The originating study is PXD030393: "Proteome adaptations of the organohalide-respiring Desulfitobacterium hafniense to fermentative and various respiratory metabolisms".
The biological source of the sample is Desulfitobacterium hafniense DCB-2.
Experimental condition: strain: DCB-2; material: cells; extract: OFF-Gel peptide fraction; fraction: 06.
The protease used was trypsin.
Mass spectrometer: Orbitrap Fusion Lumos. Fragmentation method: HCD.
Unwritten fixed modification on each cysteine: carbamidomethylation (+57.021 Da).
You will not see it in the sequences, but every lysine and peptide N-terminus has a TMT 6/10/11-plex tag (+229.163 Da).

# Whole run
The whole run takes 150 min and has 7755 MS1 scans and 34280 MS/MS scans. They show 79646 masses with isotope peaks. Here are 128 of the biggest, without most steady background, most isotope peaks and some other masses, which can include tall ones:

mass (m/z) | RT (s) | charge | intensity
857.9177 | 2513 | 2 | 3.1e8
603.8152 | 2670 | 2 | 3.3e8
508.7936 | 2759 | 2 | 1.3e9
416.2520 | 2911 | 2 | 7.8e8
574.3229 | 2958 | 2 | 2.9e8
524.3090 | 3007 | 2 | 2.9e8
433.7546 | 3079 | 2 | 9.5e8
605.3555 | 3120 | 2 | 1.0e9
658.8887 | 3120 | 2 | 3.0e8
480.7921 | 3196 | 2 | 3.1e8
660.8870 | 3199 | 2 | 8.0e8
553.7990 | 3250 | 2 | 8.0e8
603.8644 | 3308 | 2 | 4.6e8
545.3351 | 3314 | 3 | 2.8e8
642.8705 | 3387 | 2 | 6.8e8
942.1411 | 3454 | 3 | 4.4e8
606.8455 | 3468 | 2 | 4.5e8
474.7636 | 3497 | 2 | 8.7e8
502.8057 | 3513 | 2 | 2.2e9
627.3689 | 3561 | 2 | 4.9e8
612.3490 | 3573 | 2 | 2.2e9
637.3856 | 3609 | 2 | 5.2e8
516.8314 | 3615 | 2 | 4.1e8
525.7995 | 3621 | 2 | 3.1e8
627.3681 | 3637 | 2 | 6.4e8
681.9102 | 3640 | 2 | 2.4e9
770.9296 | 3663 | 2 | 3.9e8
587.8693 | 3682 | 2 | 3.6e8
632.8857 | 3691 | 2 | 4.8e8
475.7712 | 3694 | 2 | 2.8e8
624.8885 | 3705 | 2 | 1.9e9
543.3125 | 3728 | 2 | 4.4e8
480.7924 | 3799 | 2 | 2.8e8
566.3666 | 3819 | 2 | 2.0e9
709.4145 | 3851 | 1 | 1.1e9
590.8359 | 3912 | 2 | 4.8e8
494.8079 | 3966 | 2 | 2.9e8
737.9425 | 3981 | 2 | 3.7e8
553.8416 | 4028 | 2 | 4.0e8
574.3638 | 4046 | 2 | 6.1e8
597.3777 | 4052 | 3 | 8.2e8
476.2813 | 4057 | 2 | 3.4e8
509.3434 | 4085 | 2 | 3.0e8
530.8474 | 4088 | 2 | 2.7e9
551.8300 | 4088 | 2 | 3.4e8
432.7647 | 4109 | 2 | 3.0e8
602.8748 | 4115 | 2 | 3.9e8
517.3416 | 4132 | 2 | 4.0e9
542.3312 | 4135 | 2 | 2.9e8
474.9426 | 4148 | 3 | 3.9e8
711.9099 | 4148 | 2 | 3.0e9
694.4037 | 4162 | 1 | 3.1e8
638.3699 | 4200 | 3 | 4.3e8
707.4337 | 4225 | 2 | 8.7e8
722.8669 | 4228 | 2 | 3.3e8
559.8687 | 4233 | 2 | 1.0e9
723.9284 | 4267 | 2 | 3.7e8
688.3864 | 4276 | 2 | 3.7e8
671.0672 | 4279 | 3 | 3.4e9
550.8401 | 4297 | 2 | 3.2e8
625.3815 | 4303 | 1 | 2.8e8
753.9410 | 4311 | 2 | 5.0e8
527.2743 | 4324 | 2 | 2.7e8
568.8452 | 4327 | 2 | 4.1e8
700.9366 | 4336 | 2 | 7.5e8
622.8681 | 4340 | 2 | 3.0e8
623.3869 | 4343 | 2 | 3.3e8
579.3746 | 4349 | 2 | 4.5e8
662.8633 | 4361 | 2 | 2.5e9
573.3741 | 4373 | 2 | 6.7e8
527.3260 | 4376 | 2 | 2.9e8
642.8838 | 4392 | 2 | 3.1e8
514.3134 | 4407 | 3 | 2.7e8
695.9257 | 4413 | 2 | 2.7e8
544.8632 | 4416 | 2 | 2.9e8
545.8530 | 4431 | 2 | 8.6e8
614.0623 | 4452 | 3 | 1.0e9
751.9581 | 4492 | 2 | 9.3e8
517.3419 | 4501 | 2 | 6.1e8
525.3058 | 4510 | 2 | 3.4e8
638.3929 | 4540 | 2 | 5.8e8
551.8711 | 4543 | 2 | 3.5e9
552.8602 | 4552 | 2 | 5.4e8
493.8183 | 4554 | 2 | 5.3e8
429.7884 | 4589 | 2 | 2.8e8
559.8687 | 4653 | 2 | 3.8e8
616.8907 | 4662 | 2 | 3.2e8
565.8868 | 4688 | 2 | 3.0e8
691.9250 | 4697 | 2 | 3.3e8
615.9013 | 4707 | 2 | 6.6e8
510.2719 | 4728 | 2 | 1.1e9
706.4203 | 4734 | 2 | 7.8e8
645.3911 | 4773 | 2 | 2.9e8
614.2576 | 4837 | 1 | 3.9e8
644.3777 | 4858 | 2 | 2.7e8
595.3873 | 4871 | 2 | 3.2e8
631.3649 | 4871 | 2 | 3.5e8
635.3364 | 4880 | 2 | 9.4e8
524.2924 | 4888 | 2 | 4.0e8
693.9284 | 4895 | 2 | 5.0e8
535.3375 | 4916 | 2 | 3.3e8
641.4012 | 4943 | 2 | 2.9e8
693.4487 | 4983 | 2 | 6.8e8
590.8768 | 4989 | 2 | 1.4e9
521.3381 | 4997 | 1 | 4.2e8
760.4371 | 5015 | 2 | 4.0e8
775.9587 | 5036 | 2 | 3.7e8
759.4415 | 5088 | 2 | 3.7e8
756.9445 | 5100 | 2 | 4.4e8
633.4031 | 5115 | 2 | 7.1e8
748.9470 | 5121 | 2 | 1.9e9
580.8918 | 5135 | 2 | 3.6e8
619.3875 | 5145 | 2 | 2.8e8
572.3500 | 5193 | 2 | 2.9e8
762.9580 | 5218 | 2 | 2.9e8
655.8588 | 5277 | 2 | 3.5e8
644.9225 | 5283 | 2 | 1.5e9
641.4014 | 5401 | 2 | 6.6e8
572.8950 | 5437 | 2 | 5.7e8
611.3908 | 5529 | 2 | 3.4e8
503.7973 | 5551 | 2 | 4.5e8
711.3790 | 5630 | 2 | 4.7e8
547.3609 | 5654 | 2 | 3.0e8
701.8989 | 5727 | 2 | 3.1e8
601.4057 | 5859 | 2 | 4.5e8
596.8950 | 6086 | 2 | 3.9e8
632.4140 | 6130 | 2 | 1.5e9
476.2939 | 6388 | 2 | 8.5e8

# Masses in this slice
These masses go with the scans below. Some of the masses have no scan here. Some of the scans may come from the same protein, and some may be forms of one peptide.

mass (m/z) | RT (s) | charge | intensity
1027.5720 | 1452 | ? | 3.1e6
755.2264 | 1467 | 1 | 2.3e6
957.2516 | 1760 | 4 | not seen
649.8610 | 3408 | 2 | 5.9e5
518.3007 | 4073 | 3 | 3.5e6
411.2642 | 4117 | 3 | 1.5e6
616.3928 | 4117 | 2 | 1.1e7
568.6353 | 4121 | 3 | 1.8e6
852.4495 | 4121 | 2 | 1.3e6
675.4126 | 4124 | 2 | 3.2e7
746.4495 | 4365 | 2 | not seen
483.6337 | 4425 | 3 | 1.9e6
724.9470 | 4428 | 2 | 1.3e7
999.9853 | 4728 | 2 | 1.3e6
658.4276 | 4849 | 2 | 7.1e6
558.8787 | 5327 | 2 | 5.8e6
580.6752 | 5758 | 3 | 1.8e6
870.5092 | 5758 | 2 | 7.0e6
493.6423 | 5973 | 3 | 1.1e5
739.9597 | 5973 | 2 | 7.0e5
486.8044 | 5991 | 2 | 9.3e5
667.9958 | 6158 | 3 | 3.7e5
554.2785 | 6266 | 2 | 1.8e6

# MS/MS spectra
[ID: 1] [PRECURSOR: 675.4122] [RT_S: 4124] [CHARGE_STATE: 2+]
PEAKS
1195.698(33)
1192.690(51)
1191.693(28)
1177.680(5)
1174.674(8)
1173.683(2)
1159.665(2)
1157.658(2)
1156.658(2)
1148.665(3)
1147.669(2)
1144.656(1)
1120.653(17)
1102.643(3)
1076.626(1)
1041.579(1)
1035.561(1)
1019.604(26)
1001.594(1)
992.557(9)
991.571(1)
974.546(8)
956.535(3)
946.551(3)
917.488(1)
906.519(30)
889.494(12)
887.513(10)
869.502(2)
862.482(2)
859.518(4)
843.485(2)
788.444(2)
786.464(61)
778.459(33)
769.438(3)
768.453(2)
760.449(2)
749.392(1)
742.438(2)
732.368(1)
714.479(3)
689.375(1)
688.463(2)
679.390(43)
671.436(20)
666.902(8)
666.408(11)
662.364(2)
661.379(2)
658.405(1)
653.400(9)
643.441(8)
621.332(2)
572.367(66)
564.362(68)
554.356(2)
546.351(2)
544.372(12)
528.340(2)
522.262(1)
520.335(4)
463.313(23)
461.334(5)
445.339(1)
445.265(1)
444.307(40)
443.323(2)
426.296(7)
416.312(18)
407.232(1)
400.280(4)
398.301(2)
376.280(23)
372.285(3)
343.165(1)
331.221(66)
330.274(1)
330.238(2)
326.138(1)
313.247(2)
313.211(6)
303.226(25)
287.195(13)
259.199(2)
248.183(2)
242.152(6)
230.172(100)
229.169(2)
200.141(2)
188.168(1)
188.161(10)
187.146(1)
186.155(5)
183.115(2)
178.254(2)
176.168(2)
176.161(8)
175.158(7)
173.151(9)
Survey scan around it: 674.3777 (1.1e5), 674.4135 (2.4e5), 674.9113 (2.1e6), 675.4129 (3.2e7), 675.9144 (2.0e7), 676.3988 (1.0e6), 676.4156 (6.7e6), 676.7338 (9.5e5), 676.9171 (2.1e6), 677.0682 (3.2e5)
Candidate: TIQVDTSK (99%)
From: Flagellar hook-associated protein 2 (Dhaf_4166, B8FTT2)
Fragment assignments: y1 376.28; y2 463.31; y3 564.36; y4 679.39; y5 778.46; y6 906.52; y7 1019.60; b1 331.22; b2 444.31; b3 572.37; b4 671.44; b5 786.46; b6 887.51; b7 974.55; y3-18 546.35; y4-18 661.38; y4-17 662.36; y5-18 760.45; y6-17 889.49; y7-18 1001.59; b2-18 426.30; b3-18 554.36; b5-18 768.45; b5-17 769.44; b6-18 869.50; b7-18 956.54; a1 303.23; a2 416.31; a3 544.37; a4 643.44; a6 859.52; a7 946.55; precursor-18^2+ 666.41; precursor-17^2+ 666.90; int IQ 242.15; int QVD 343.17; cleaved tag 230.17

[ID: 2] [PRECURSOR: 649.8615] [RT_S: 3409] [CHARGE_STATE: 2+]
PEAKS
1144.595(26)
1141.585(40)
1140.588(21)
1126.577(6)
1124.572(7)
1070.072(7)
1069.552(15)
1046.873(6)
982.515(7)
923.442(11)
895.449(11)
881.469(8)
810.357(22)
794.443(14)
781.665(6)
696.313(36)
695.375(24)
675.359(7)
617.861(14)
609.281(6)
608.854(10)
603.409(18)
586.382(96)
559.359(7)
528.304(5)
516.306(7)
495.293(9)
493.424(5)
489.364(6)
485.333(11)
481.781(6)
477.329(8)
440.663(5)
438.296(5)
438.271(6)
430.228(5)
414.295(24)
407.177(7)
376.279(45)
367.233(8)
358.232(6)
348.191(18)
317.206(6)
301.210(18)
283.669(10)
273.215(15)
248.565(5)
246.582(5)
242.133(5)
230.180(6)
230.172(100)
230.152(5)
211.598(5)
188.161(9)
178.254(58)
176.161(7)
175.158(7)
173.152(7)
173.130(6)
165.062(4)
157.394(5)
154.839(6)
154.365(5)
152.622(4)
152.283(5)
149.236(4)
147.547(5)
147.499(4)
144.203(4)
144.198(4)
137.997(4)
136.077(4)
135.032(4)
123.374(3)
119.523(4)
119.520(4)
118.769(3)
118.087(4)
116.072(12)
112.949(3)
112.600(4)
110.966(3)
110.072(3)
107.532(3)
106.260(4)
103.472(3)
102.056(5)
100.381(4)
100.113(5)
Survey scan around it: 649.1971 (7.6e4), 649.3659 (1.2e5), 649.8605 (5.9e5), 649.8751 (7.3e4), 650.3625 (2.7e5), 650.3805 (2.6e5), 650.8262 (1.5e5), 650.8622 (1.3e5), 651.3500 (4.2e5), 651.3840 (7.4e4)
Candidate: STM[+31.9898]DNIK (85%) or other (15%)
From: Flagellar hook-associated protein 2 (Dhaf_4166, B8FTT2)
Fragment assignments: y1 376.28; y2 489.36; y3 603.41; y5 881.47; y6 982.52; b1 317.21; b4 696.31; b5 810.36; b6 923.44; y3-17 586.38; a6 895.45; cleaved tag 230.17

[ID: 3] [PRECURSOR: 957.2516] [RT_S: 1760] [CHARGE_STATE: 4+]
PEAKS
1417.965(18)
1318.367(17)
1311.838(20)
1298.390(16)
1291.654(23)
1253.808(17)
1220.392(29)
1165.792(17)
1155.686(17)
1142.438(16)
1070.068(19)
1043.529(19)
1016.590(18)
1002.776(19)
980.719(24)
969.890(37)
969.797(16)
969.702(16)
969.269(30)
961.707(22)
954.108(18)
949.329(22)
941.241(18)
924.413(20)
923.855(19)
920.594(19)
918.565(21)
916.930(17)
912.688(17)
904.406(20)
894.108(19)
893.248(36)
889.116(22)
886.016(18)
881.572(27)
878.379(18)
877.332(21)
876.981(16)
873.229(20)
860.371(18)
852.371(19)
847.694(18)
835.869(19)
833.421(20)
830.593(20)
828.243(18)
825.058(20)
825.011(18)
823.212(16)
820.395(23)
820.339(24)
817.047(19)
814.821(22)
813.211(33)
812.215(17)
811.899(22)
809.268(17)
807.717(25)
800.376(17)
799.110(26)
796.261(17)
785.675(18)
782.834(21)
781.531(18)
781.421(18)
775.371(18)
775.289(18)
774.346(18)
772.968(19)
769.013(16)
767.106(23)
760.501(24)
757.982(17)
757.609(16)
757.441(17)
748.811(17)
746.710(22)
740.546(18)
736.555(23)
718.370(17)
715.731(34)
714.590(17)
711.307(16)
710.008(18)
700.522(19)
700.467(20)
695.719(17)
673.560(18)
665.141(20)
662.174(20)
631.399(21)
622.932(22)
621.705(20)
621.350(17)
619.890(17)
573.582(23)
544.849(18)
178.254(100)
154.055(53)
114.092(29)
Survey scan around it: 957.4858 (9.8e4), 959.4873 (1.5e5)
Candidate: none found

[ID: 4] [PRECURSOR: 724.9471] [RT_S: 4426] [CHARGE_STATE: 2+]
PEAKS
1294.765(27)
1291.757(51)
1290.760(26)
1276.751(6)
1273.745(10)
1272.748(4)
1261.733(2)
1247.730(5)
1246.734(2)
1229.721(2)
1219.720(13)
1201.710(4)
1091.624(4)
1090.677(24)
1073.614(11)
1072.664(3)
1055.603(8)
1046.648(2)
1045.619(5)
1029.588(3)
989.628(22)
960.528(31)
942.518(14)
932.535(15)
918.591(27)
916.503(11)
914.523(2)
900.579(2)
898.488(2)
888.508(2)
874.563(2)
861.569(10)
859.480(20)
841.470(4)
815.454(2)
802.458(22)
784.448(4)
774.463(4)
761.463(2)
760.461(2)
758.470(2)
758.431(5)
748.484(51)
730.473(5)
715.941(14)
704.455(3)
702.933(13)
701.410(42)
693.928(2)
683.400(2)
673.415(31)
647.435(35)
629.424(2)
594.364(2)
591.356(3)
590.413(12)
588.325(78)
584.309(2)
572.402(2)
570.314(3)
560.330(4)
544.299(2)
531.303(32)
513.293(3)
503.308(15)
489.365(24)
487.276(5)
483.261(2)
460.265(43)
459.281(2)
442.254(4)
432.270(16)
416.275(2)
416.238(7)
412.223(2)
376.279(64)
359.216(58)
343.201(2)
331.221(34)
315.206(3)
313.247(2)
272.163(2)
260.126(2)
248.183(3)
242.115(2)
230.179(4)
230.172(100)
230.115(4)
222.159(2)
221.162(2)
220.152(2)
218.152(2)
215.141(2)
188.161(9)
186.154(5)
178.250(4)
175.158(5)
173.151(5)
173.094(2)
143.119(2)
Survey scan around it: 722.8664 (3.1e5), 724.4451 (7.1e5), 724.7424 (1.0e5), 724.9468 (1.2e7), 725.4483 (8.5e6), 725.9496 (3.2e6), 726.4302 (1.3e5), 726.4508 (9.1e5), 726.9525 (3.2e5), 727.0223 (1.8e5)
Candidate: ETAGITGTIK (55%) or ETAGLTGTIK (40%)
I/L variants: identical fragment masses.
From: Flagellar hook-associated protein 2 (Dhaf_4166, B8FTT2)
Fragment assignments under the best match: y1 376.28; y2 489.37; y3 590.41; y4 647.44; y5 748.48; y6 861.57; y7 918.59; y8 989.63; y9 1090.68; b1 359.22; b2 460.27; b3 531.30; b4 588.33; b5 701.41; b6 802.46; b7 859.48; b8 960.53; b9 1073.61; y3-18 572.40; y4-18 629.42; y5-18 730.47; y7-18 900.58; y9-18 1072.66; b2-18 442.25; b3-18 513.29; b4-18 570.31; b5-18 683.40; b6-18 784.45; b7-18 841.47; b8-18 942.52; b9-18 1055.60; a1 331.22; a2 432.27; a3 503.31; a4 560.33; a5 673.42; a6 774.46; a8 932.54; a9 1045.62; precursor-18^2+ 715.94; int TA 173.09; int IT 215.14; int TAG 230.12; int TGT-18 242.12; int TGT 260.13; int GIT 272.16; int TAGI 343.20; cleaved tag 230.17

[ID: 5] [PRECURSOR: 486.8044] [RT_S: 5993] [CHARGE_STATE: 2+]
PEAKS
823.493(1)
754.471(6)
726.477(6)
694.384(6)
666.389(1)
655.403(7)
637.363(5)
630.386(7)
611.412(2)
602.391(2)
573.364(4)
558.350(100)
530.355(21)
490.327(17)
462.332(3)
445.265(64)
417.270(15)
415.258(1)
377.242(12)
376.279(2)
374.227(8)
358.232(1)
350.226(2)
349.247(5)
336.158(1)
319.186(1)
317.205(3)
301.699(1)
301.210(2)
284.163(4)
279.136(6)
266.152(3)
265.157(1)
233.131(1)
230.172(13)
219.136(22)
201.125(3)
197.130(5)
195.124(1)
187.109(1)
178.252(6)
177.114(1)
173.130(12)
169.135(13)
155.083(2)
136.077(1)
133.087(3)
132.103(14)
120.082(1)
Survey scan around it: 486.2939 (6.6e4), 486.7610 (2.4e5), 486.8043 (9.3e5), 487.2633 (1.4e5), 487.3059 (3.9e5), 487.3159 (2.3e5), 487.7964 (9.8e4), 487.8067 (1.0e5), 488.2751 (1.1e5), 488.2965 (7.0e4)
Candidate: SGALPVSL (99%)
From: Multifunctional fusion protein (secD, B8FQU8)
Fragment assignments: y1 132.10; y2 219.14; y4 415.26; b1 317.21; b2 374.23; b3 445.27; b4 558.35; b5 655.40; b6 754.47; y2-18 201.13; b7-18 823.49; a3 417.27; a4 530.36; a6 726.48; int PV-28 169.14; int VS 187.11; int PV 197.13; int PVS-18 266.15; int PVS 284.16; cleaved tag 230.17

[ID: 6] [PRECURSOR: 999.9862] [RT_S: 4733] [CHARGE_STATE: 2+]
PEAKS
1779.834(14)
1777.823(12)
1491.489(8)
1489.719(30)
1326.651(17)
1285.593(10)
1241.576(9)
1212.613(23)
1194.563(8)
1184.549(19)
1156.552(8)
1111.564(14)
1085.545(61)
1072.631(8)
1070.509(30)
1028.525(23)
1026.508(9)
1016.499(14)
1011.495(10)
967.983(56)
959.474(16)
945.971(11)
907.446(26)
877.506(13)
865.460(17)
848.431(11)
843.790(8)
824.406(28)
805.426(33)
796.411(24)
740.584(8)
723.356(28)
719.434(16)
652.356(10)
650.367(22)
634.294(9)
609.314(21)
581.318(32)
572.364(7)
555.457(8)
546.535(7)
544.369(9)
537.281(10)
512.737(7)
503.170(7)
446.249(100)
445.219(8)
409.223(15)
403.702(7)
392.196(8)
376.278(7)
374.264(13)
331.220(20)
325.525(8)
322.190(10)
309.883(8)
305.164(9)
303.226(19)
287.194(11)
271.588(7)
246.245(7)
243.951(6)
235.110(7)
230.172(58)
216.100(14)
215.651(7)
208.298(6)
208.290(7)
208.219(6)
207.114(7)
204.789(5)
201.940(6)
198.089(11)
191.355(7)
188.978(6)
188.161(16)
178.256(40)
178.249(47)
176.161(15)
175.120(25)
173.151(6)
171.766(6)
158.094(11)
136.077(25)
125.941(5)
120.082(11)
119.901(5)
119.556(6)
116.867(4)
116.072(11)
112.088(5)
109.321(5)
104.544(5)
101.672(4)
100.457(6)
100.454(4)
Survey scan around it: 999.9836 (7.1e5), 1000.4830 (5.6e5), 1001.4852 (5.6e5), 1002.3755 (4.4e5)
Candidate: TDYNTM[+15.9949]YNTIQSFR (99%)
From: Flagellar hook-associated protein 2 (Dhaf_4166, B8FTT2)
Fragment assignments: y1 175.12; y2 322.19; y3 409.22; y4 537.28; y5 650.37; y7 865.46; y8 1028.53; b1 331.22; b2 446.25; b3 609.31; b4 723.36; b5 824.41; y1-17 158.09; y2-17 305.16; y3-17 392.20; y7-17 848.43; y8-17 1011.50; y9-64 1111.56; y10-64 1212.61; y11-64 1326.65; y12-64 1489.72; b6-64 907.45; b7-64 1070.51; b8-64 1184.55; b9-64 1285.59; a1 303.23; a3 581.32; a5 796.41; precursor-64^2+ 967.98; R-17 immonium 112.09; F immonium 120.08; Y immonium 136.08; cleaved tag 230.17

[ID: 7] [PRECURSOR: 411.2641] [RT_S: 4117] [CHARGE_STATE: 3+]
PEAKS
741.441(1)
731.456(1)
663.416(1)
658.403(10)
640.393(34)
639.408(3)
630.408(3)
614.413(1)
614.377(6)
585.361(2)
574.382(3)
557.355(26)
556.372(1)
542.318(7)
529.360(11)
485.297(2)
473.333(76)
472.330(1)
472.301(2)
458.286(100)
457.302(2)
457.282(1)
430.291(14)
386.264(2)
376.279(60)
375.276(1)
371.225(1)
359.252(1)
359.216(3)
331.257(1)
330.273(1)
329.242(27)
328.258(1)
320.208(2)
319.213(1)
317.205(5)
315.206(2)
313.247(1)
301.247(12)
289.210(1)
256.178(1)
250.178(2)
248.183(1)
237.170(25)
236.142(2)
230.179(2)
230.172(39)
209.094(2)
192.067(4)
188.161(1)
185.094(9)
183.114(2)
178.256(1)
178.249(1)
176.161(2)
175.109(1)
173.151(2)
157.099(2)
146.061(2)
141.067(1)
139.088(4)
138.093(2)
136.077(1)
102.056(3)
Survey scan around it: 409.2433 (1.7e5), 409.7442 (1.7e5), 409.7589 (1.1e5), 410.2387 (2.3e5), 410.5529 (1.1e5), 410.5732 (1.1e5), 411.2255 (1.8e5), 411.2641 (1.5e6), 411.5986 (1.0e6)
Candidate: VEVTTPK (99%)
From: Flagellar biosynthesis protein FlhF (Dhaf_4133, B8FTQ0)
Fragment assignments: y1 376.28; y2 473.33; y2^2+ 237.17; y3 574.38; b1 329.24; b2 458.29; b3 557.36; b4 658.40; y1-17 359.25; y3-18 556.37; b4-18 640.39; b5-18 741.44; a1 301.25; a2 430.29; a3 529.36; a4 630.41; E immonium 102.06; cleaved tag 230.17

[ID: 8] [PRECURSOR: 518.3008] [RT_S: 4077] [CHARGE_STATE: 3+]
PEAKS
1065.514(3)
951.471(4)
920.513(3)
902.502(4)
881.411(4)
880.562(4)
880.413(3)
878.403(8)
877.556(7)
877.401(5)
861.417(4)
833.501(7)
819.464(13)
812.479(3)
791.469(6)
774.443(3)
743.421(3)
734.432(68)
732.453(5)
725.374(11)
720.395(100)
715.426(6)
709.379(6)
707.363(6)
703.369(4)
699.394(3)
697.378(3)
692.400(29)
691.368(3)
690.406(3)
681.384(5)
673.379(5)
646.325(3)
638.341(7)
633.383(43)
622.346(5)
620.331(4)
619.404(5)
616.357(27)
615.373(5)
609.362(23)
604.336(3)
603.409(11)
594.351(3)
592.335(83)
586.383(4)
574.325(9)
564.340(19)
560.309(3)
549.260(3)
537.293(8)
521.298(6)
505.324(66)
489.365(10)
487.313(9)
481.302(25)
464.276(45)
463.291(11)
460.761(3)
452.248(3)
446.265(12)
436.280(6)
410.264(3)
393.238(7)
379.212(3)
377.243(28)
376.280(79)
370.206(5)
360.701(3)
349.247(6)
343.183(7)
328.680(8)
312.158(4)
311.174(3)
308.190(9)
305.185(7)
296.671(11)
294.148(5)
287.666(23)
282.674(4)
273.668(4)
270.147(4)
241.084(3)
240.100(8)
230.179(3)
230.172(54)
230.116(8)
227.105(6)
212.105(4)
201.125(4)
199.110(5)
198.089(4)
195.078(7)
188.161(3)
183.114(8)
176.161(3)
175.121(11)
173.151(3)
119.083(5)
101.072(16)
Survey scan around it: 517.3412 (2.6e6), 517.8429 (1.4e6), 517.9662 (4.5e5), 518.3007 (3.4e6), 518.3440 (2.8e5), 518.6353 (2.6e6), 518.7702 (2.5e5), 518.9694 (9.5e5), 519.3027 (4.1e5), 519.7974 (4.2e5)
Candidate: FSQQVTQEK (99%)
From: Multifunctional fusion protein (secD, B8FQU8)
Fragment assignments: y1 376.28; y2 505.32; y3 633.38; y4 734.43; y5 833.50; b1 377.24; b2 464.28; b3 592.34; b4 720.40; b5 819.46; b6 920.51; y2-18 487.31; y3-18 615.37; y3-17 616.36; y3-18^2+ 308.19; b2-18 446.27; b3-18 574.33; b4-17 703.37; b6-18 902.50; a1 349.25; a2 436.28; a3 564.34; a4 692.40; a5 791.47; int VT-18 183.11; int VT 201.13; int TQ-18 212.11; int TQ 230.12; Q immonium 101.07; cleaved tag 230.17

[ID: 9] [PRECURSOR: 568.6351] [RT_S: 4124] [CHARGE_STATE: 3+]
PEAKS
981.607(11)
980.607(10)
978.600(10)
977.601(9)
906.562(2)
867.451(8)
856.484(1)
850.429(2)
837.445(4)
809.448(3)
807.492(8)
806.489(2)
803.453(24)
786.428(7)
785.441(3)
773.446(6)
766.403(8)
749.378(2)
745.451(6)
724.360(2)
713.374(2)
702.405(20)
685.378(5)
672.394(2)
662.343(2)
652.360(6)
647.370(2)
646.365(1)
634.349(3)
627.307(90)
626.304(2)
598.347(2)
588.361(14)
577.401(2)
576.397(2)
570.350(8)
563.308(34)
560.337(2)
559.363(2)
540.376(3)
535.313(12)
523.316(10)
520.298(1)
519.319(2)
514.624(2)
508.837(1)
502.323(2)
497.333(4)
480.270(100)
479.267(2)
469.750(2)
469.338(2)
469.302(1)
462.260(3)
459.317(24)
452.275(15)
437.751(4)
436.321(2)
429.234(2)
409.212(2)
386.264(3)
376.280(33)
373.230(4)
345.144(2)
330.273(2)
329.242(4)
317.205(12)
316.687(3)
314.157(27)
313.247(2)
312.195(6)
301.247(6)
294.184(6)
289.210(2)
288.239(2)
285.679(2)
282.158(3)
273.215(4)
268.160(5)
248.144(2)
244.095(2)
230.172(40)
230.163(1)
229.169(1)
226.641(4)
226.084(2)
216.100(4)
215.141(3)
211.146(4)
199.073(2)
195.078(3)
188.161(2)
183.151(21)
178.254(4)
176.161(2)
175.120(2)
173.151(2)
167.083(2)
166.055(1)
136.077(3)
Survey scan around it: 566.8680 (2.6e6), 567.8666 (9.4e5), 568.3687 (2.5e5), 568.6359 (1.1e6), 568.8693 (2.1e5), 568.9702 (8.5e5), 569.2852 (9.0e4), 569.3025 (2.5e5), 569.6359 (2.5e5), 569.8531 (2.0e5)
Candidate: SYM[+15.9949]PLTNEM[+15.9949]K (99%)
From: Flagellar hook-associated protein 2 (Dhaf_4166, B8FTT2)
Fragment assignments: y1 376.28; y2 523.32; y3 652.36; y4 766.40; y5 867.45; b1 317.21; b2 480.27; b3 627.31; b4 724.36; b5 837.45; y2-64 459.32; y3-64 588.36; y3-18 634.35; y4-64 702.41; y4-17 749.38; y5-64 803.45; y5-17 850.43; b2-18 462.26; b3-64 563.31; b5-64 773.45; a1 289.21; a2 452.28; a5 809.45; int PLT-18 294.18; int PLT 312.20; int TNE 345.14; Y immonium 136.08; cleaved tag 230.17

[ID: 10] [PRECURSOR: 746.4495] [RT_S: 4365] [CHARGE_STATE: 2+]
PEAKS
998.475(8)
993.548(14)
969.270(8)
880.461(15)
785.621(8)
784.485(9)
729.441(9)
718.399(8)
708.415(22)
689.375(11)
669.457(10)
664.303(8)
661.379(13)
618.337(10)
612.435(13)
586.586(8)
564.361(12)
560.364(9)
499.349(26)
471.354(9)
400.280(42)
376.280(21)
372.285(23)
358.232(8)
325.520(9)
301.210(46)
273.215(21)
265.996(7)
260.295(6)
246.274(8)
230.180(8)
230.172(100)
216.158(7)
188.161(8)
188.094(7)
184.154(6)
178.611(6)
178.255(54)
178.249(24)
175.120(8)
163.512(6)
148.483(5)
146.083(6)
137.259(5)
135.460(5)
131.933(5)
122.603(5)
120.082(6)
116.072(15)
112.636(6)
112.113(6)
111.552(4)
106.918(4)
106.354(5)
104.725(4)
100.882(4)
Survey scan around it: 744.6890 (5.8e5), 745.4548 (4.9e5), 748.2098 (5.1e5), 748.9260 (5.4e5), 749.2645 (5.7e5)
Candidate: AVVLGDGSTSK (99%)
From: Flagellar hook-associated protein 2 (Dhaf_4166, B8FTT2)
Fragment assignments: y1 376.28; y3 564.36; y5 708.42; y7 880.46; y8 993.55; b1 301.21; b2 400.28; b3 499.35; b4 612.44; b5 669.46; b6 784.49; a1 273.22; a2 372.29; a3 471.35; cleaved tag 230.17

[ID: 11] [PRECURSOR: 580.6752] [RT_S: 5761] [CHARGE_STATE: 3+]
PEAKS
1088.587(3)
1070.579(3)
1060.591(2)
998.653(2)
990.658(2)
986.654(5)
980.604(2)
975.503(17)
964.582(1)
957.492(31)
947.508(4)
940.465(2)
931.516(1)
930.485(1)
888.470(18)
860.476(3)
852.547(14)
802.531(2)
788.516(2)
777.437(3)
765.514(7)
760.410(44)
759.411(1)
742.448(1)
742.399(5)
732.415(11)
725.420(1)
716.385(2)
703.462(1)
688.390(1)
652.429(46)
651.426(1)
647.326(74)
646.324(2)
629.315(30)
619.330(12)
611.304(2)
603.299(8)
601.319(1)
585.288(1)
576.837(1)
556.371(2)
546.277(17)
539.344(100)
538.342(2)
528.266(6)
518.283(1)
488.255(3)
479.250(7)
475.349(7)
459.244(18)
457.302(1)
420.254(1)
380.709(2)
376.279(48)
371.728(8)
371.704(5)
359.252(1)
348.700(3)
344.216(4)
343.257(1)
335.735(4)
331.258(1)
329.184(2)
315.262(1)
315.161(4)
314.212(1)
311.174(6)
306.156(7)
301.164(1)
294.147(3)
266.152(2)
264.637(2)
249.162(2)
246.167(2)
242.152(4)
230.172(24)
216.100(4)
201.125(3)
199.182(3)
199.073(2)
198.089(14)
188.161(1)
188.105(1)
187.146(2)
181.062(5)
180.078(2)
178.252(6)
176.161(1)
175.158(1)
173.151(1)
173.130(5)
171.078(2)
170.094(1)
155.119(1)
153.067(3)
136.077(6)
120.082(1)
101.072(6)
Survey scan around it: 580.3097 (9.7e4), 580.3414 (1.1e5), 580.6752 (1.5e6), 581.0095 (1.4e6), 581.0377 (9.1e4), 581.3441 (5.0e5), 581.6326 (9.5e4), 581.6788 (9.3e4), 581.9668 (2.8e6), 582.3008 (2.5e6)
Candidate: NDSTLQSLIYK (99%)
From: Flagellar hook-associated protein 2 (Dhaf_4166, B8FTT2)
Fragment assignments: y1 376.28; y2 539.34; y3 652.43; y4 765.51; y5 852.55; y6 980.60; b1 344.22; b2 459.24; b3 546.28; b4 647.33; b5 760.41; b6 888.47; b7 975.50; b8 1088.59; y1-17 359.25; y7-18^2+ 538.34; b3-18 528.27; b4-18 629.32; b5-18 742.40; b7-18 957.49; b8-18 1070.58; a3 518.28; a4 619.33; a5 732.42; a6 860.48; a7 947.51; a8 1060.59; int SL-28 173.13; int QS-28 188.11; int QS-18 198.09; int SL 201.13; int QS 216.10; int LQ 242.15; int LQS-18 311.17; int SLI 314.21; int LQS 329.18; Q immonium 101.07; Y immonium 136.08; cleaved tag 230.17

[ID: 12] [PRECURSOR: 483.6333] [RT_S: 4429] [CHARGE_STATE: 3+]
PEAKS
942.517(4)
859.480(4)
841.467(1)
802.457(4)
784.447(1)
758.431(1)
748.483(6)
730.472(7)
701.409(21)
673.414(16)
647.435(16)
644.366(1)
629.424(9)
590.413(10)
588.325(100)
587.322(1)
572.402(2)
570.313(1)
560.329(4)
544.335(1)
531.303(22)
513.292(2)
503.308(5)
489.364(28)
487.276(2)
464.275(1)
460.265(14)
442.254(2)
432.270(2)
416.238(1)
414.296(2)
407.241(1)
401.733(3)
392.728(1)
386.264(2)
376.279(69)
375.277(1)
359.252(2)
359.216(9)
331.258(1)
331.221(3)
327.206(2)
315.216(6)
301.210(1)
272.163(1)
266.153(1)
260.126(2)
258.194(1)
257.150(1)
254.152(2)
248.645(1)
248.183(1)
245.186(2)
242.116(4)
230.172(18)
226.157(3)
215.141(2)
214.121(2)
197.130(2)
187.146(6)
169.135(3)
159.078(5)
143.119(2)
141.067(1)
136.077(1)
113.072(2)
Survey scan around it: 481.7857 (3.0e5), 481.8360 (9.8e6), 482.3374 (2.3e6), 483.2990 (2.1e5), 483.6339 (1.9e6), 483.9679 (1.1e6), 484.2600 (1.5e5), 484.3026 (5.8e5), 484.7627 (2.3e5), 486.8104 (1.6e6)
Candidate: ETAGITGTIK (55%) or ETAGLTGTIK (40%)
I/L variants: identical fragment masses.
From: Flagellar hook-associated protein 2 (Dhaf_4166, B8FTT2)
Fragment assignments under the best match: y1 376.28; y2 489.36; y2^2+ 245.19; y3 590.41; y4 647.44; y5 748.48; b1 359.22; b2 460.27; b3 531.30; b4 588.33; b5 701.41; b6 802.46; b7 859.48; y1-17 359.25; y3-18 572.40; y4-18 629.42; y4-18^2+ 315.22; y5-18 730.47; b2-18 442.25; b3-18 513.29; b4-18 570.31; b6-18 784.45; b7-18 841.47; b8-18 942.52; a1 331.22; a2 432.27; a3 503.31; a4 560.33; a5 673.41; int TG-18 141.07; int TG 159.08; int IT-28 187.15; int IT-18 197.13; int IT 215.14; int TGT-18 242.12; int GIT-18 254.15; int TGT 260.13; int GIT 272.16; cleaved tag 230.17

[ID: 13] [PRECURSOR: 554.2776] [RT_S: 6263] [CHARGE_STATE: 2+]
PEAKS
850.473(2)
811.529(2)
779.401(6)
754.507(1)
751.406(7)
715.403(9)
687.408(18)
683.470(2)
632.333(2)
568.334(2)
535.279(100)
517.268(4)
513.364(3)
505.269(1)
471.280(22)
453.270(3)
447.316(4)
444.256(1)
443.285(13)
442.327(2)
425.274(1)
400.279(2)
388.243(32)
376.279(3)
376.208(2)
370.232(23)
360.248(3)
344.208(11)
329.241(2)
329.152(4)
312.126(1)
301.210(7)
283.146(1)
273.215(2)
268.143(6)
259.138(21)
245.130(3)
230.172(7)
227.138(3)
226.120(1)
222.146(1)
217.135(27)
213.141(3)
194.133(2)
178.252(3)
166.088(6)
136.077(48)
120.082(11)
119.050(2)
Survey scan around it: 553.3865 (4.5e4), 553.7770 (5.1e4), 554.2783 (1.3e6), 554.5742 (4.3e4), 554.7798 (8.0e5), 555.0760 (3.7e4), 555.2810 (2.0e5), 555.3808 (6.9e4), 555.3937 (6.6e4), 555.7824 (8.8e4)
Candidate: ASM[+15.9949]PFYF (99%)
From: Multifunctional fusion protein (secD, B8FQU8)
Fragment assignments: y1 166.09; y2 329.15; b1 301.21; b2 388.24; b3 535.28; b4 632.33; b5 779.40; b2-18 370.23; b3-64 471.28; b3-18 517.27; b4-64 568.33; b5-64 715.40; a1 273.22; a2 360.25; a5 751.41; int PF-28 217.14; int PF 245.13; F immonium 120.08; Y immonium 136.08; cleaved tag 230.17

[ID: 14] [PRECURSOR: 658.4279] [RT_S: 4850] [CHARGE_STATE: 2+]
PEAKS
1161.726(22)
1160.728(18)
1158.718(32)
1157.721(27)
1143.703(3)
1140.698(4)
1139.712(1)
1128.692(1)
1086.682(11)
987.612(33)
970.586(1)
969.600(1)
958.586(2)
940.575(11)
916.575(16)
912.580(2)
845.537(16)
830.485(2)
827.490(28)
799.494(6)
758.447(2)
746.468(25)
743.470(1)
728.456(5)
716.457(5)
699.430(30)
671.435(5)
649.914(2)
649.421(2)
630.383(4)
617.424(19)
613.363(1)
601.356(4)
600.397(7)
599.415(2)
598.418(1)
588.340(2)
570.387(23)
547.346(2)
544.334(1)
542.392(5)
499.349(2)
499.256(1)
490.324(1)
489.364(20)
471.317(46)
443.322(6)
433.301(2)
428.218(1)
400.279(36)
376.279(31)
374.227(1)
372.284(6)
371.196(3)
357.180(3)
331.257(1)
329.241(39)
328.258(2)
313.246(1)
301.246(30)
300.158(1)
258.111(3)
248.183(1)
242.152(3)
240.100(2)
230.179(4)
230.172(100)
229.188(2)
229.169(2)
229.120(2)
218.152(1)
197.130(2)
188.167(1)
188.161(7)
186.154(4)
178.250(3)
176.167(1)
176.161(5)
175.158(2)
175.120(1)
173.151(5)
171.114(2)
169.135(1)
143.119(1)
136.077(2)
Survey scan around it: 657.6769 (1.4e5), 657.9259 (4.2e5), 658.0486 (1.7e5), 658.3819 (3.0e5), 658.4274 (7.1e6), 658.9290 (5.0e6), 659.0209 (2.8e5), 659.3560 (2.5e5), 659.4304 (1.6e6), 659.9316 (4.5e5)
Candidate: VAAVEQLK (99%)
From: Flagellar biosynthesis protein FlhF (Dhaf_4133, B8FTQ0)
Fragment assignments: y1 376.28; y2 489.36; y3 617.42; y4 746.47; y5 845.54; y6 916.58; y7 987.61; b1 329.24; b2 400.28; b3 471.32; b4 570.39; b5 699.43; b6 827.49; b7 940.58; y3-18 599.42; y3-17 600.40; y4-18 728.46; y7-18 969.60; y7-17 970.59; a1 301.25; a2 372.28; a3 443.32; a4 542.39; a5 671.44; a6 799.49; a7 912.58; precursor-18^2+ 649.42; precursor-17^2+ 649.91; int AV-28 143.12; int AV 171.11; int VE 229.12; int EQ-18 240.10; int QL 242.15; int EQ 258.11; int AVE 300.16; int VEQ 357.18; int EQL 371.20; int AVEQ 428.22; cleaved tag 230.17

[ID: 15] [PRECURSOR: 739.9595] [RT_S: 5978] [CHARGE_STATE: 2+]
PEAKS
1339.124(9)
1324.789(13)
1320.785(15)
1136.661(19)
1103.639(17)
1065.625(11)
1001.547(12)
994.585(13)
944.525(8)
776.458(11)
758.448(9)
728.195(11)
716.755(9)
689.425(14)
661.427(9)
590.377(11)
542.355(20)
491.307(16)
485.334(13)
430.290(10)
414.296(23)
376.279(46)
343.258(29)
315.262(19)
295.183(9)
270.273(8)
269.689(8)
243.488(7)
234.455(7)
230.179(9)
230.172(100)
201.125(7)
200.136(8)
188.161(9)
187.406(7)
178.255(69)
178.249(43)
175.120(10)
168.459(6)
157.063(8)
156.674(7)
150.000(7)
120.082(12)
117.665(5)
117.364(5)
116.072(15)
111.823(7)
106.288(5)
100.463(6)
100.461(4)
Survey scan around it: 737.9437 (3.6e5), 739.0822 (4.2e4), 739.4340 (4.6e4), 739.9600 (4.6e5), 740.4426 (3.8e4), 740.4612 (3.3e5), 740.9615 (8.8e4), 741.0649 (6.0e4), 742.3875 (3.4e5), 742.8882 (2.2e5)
Candidate: LAAGFSIVDK (99%)
From: Flagellar biosynthesis protein FlhF (Dhaf_4133, B8FTQ0)
Fragment assignments: y1 376.28; y2 491.31; y3 590.38; y7 994.59; y8 1065.63; y9 1136.66; b1 343.26; b2 414.30; b3 485.33; b4 542.36; b5 689.43; b6 776.46; b9 1103.64; b6-18 758.45; a1 315.26; a5 661.43; F immonium 120.08; cleaved tag 230.17

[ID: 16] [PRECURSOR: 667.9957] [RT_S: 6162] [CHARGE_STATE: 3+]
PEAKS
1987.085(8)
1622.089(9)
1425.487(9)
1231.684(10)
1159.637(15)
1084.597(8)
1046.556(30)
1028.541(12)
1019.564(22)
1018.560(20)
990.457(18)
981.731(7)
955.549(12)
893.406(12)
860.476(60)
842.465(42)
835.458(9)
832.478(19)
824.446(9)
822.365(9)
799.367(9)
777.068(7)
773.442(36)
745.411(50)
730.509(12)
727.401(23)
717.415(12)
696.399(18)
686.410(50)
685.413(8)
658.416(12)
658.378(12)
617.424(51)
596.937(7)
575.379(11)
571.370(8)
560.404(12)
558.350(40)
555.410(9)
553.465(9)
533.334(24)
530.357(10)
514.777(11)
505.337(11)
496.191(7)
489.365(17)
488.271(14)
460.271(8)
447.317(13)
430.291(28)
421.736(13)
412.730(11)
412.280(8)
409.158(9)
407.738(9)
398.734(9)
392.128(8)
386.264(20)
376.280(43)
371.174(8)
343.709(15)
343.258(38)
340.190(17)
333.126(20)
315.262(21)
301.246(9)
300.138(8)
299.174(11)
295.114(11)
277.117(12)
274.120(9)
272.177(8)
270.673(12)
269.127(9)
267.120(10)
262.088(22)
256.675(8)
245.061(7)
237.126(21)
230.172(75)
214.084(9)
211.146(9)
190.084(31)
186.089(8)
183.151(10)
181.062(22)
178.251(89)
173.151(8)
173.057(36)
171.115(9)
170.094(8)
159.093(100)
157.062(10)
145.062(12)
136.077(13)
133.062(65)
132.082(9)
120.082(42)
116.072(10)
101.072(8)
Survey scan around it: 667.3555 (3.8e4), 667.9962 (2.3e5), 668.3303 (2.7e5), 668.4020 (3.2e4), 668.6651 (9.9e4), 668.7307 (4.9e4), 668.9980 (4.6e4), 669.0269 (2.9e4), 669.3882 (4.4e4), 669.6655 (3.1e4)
Candidate: LSQQSSWLSNMFSSGN (80%) or LSQQSSWLANM[+15.9949]FSSGN (5%)
More than one peptide fits the precursor and some of the fragments.
Fragment assignments under the best match: y1 133.06; y2 190.08; y3 277.12; b1 343.26; b2 430.29; b3 558.35; b4 686.41; b5 773.44; b6 860.48; b7 1046.56; b8 1159.64; y2-17 173.06; b2-18 412.28; b6-18 842.47; b7-18 1028.54; a1 315.26; a3 530.36; a4 658.42; a6 832.48; a7 1018.56; int SNM 333.13; Q immonium 101.07; F immonium 120.08; W immonium 159.09; cleaved tag 230.17; a7 13C 1019.56

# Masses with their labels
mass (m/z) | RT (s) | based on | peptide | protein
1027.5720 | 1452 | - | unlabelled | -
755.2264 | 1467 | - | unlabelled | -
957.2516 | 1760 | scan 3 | unlabelled | -
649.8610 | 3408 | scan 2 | STM[+31.9898]DNIK | Flagellar hook-associated protein 2 (B8FTT2)
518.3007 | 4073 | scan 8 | FSQQVTQEK | secD
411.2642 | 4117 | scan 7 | VEVTTPK | Flagellar biosynthesis protein FlhF (B8FTQ0)
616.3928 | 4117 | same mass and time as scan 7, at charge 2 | VEVTTPK | Flagellar biosynthesis protein FlhF (B8FTQ0)
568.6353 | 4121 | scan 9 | SYM[+15.9949]PLTNEM[+15.9949]K | Flagellar hook-associated protein 2 (B8FTT2)
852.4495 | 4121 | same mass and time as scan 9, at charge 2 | SYM[+15.9949]PLTNEM[+15.9949]K | Flagellar hook-associated protein 2 (B8FTT2)
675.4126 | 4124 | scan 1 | TIQVDTSK | Flagellar hook-associated protein 2 (B8FTT2)
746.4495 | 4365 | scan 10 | AVVLGDGSTSK | Flagellar hook-associated protein 2 (B8FTT2)
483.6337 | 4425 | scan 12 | ETAGITGTIK (I or L uncertain) | Flagellar hook-associated protein 2 (B8FTT2)
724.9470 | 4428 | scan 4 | ETAGITGTIK (I or L uncertain) | Flagellar hook-associated protein 2 (B8FTT2)
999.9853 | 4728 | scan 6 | TDYNTM[+15.9949]YNTIQSFR | Flagellar hook-associated protein 2 (B8FTT2)
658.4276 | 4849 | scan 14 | VAAVEQLK | Flagellar biosynthesis protein FlhF (B8FTQ0)
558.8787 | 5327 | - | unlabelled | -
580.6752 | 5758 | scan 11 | NDSTLQSLIYK | Flagellar hook-associated protein 2 (B8FTT2)
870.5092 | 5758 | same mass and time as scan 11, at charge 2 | NDSTLQSLIYK | Flagellar hook-associated protein 2 (B8FTT2)
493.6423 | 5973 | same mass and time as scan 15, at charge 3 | LAAGFSIVDK | Flagellar biosynthesis protein FlhF (B8FTQ0)
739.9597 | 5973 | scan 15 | LAAGFSIVDK | Flagellar biosynthesis protein FlhF (B8FTQ0)
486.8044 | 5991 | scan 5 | SGALPVSL | secD
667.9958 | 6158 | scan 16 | LSQQSSWLSNMFSSGN (uncertain) | -
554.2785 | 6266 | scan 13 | ASM[+15.9949]PFYF | secD

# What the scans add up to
- Scans 1, 2, 4, 6, 9, 10, 11 and 12: 7 peptides of Flagellar hook-associated protein 2 (Dhaf_4166, B8FTT2). These scans cover residues 45-58, 138-156, 312-321, 343-353 and 433-449 of its 510 residues.
- Scans 5, 8 and 13: 3 peptides of Multifunctional fusion protein (secD, B8FQU8). These scans cover residues 214-221, 433-439 and 484-492 of its 735 residues.
- Scans 7, 14 and 15: 3 peptides of Flagellar biosynthesis protein FlhF (Dhaf_4133, B8FTQ0). These scans cover residues 107-113, 236-245 and 258-265 of its 412 residues.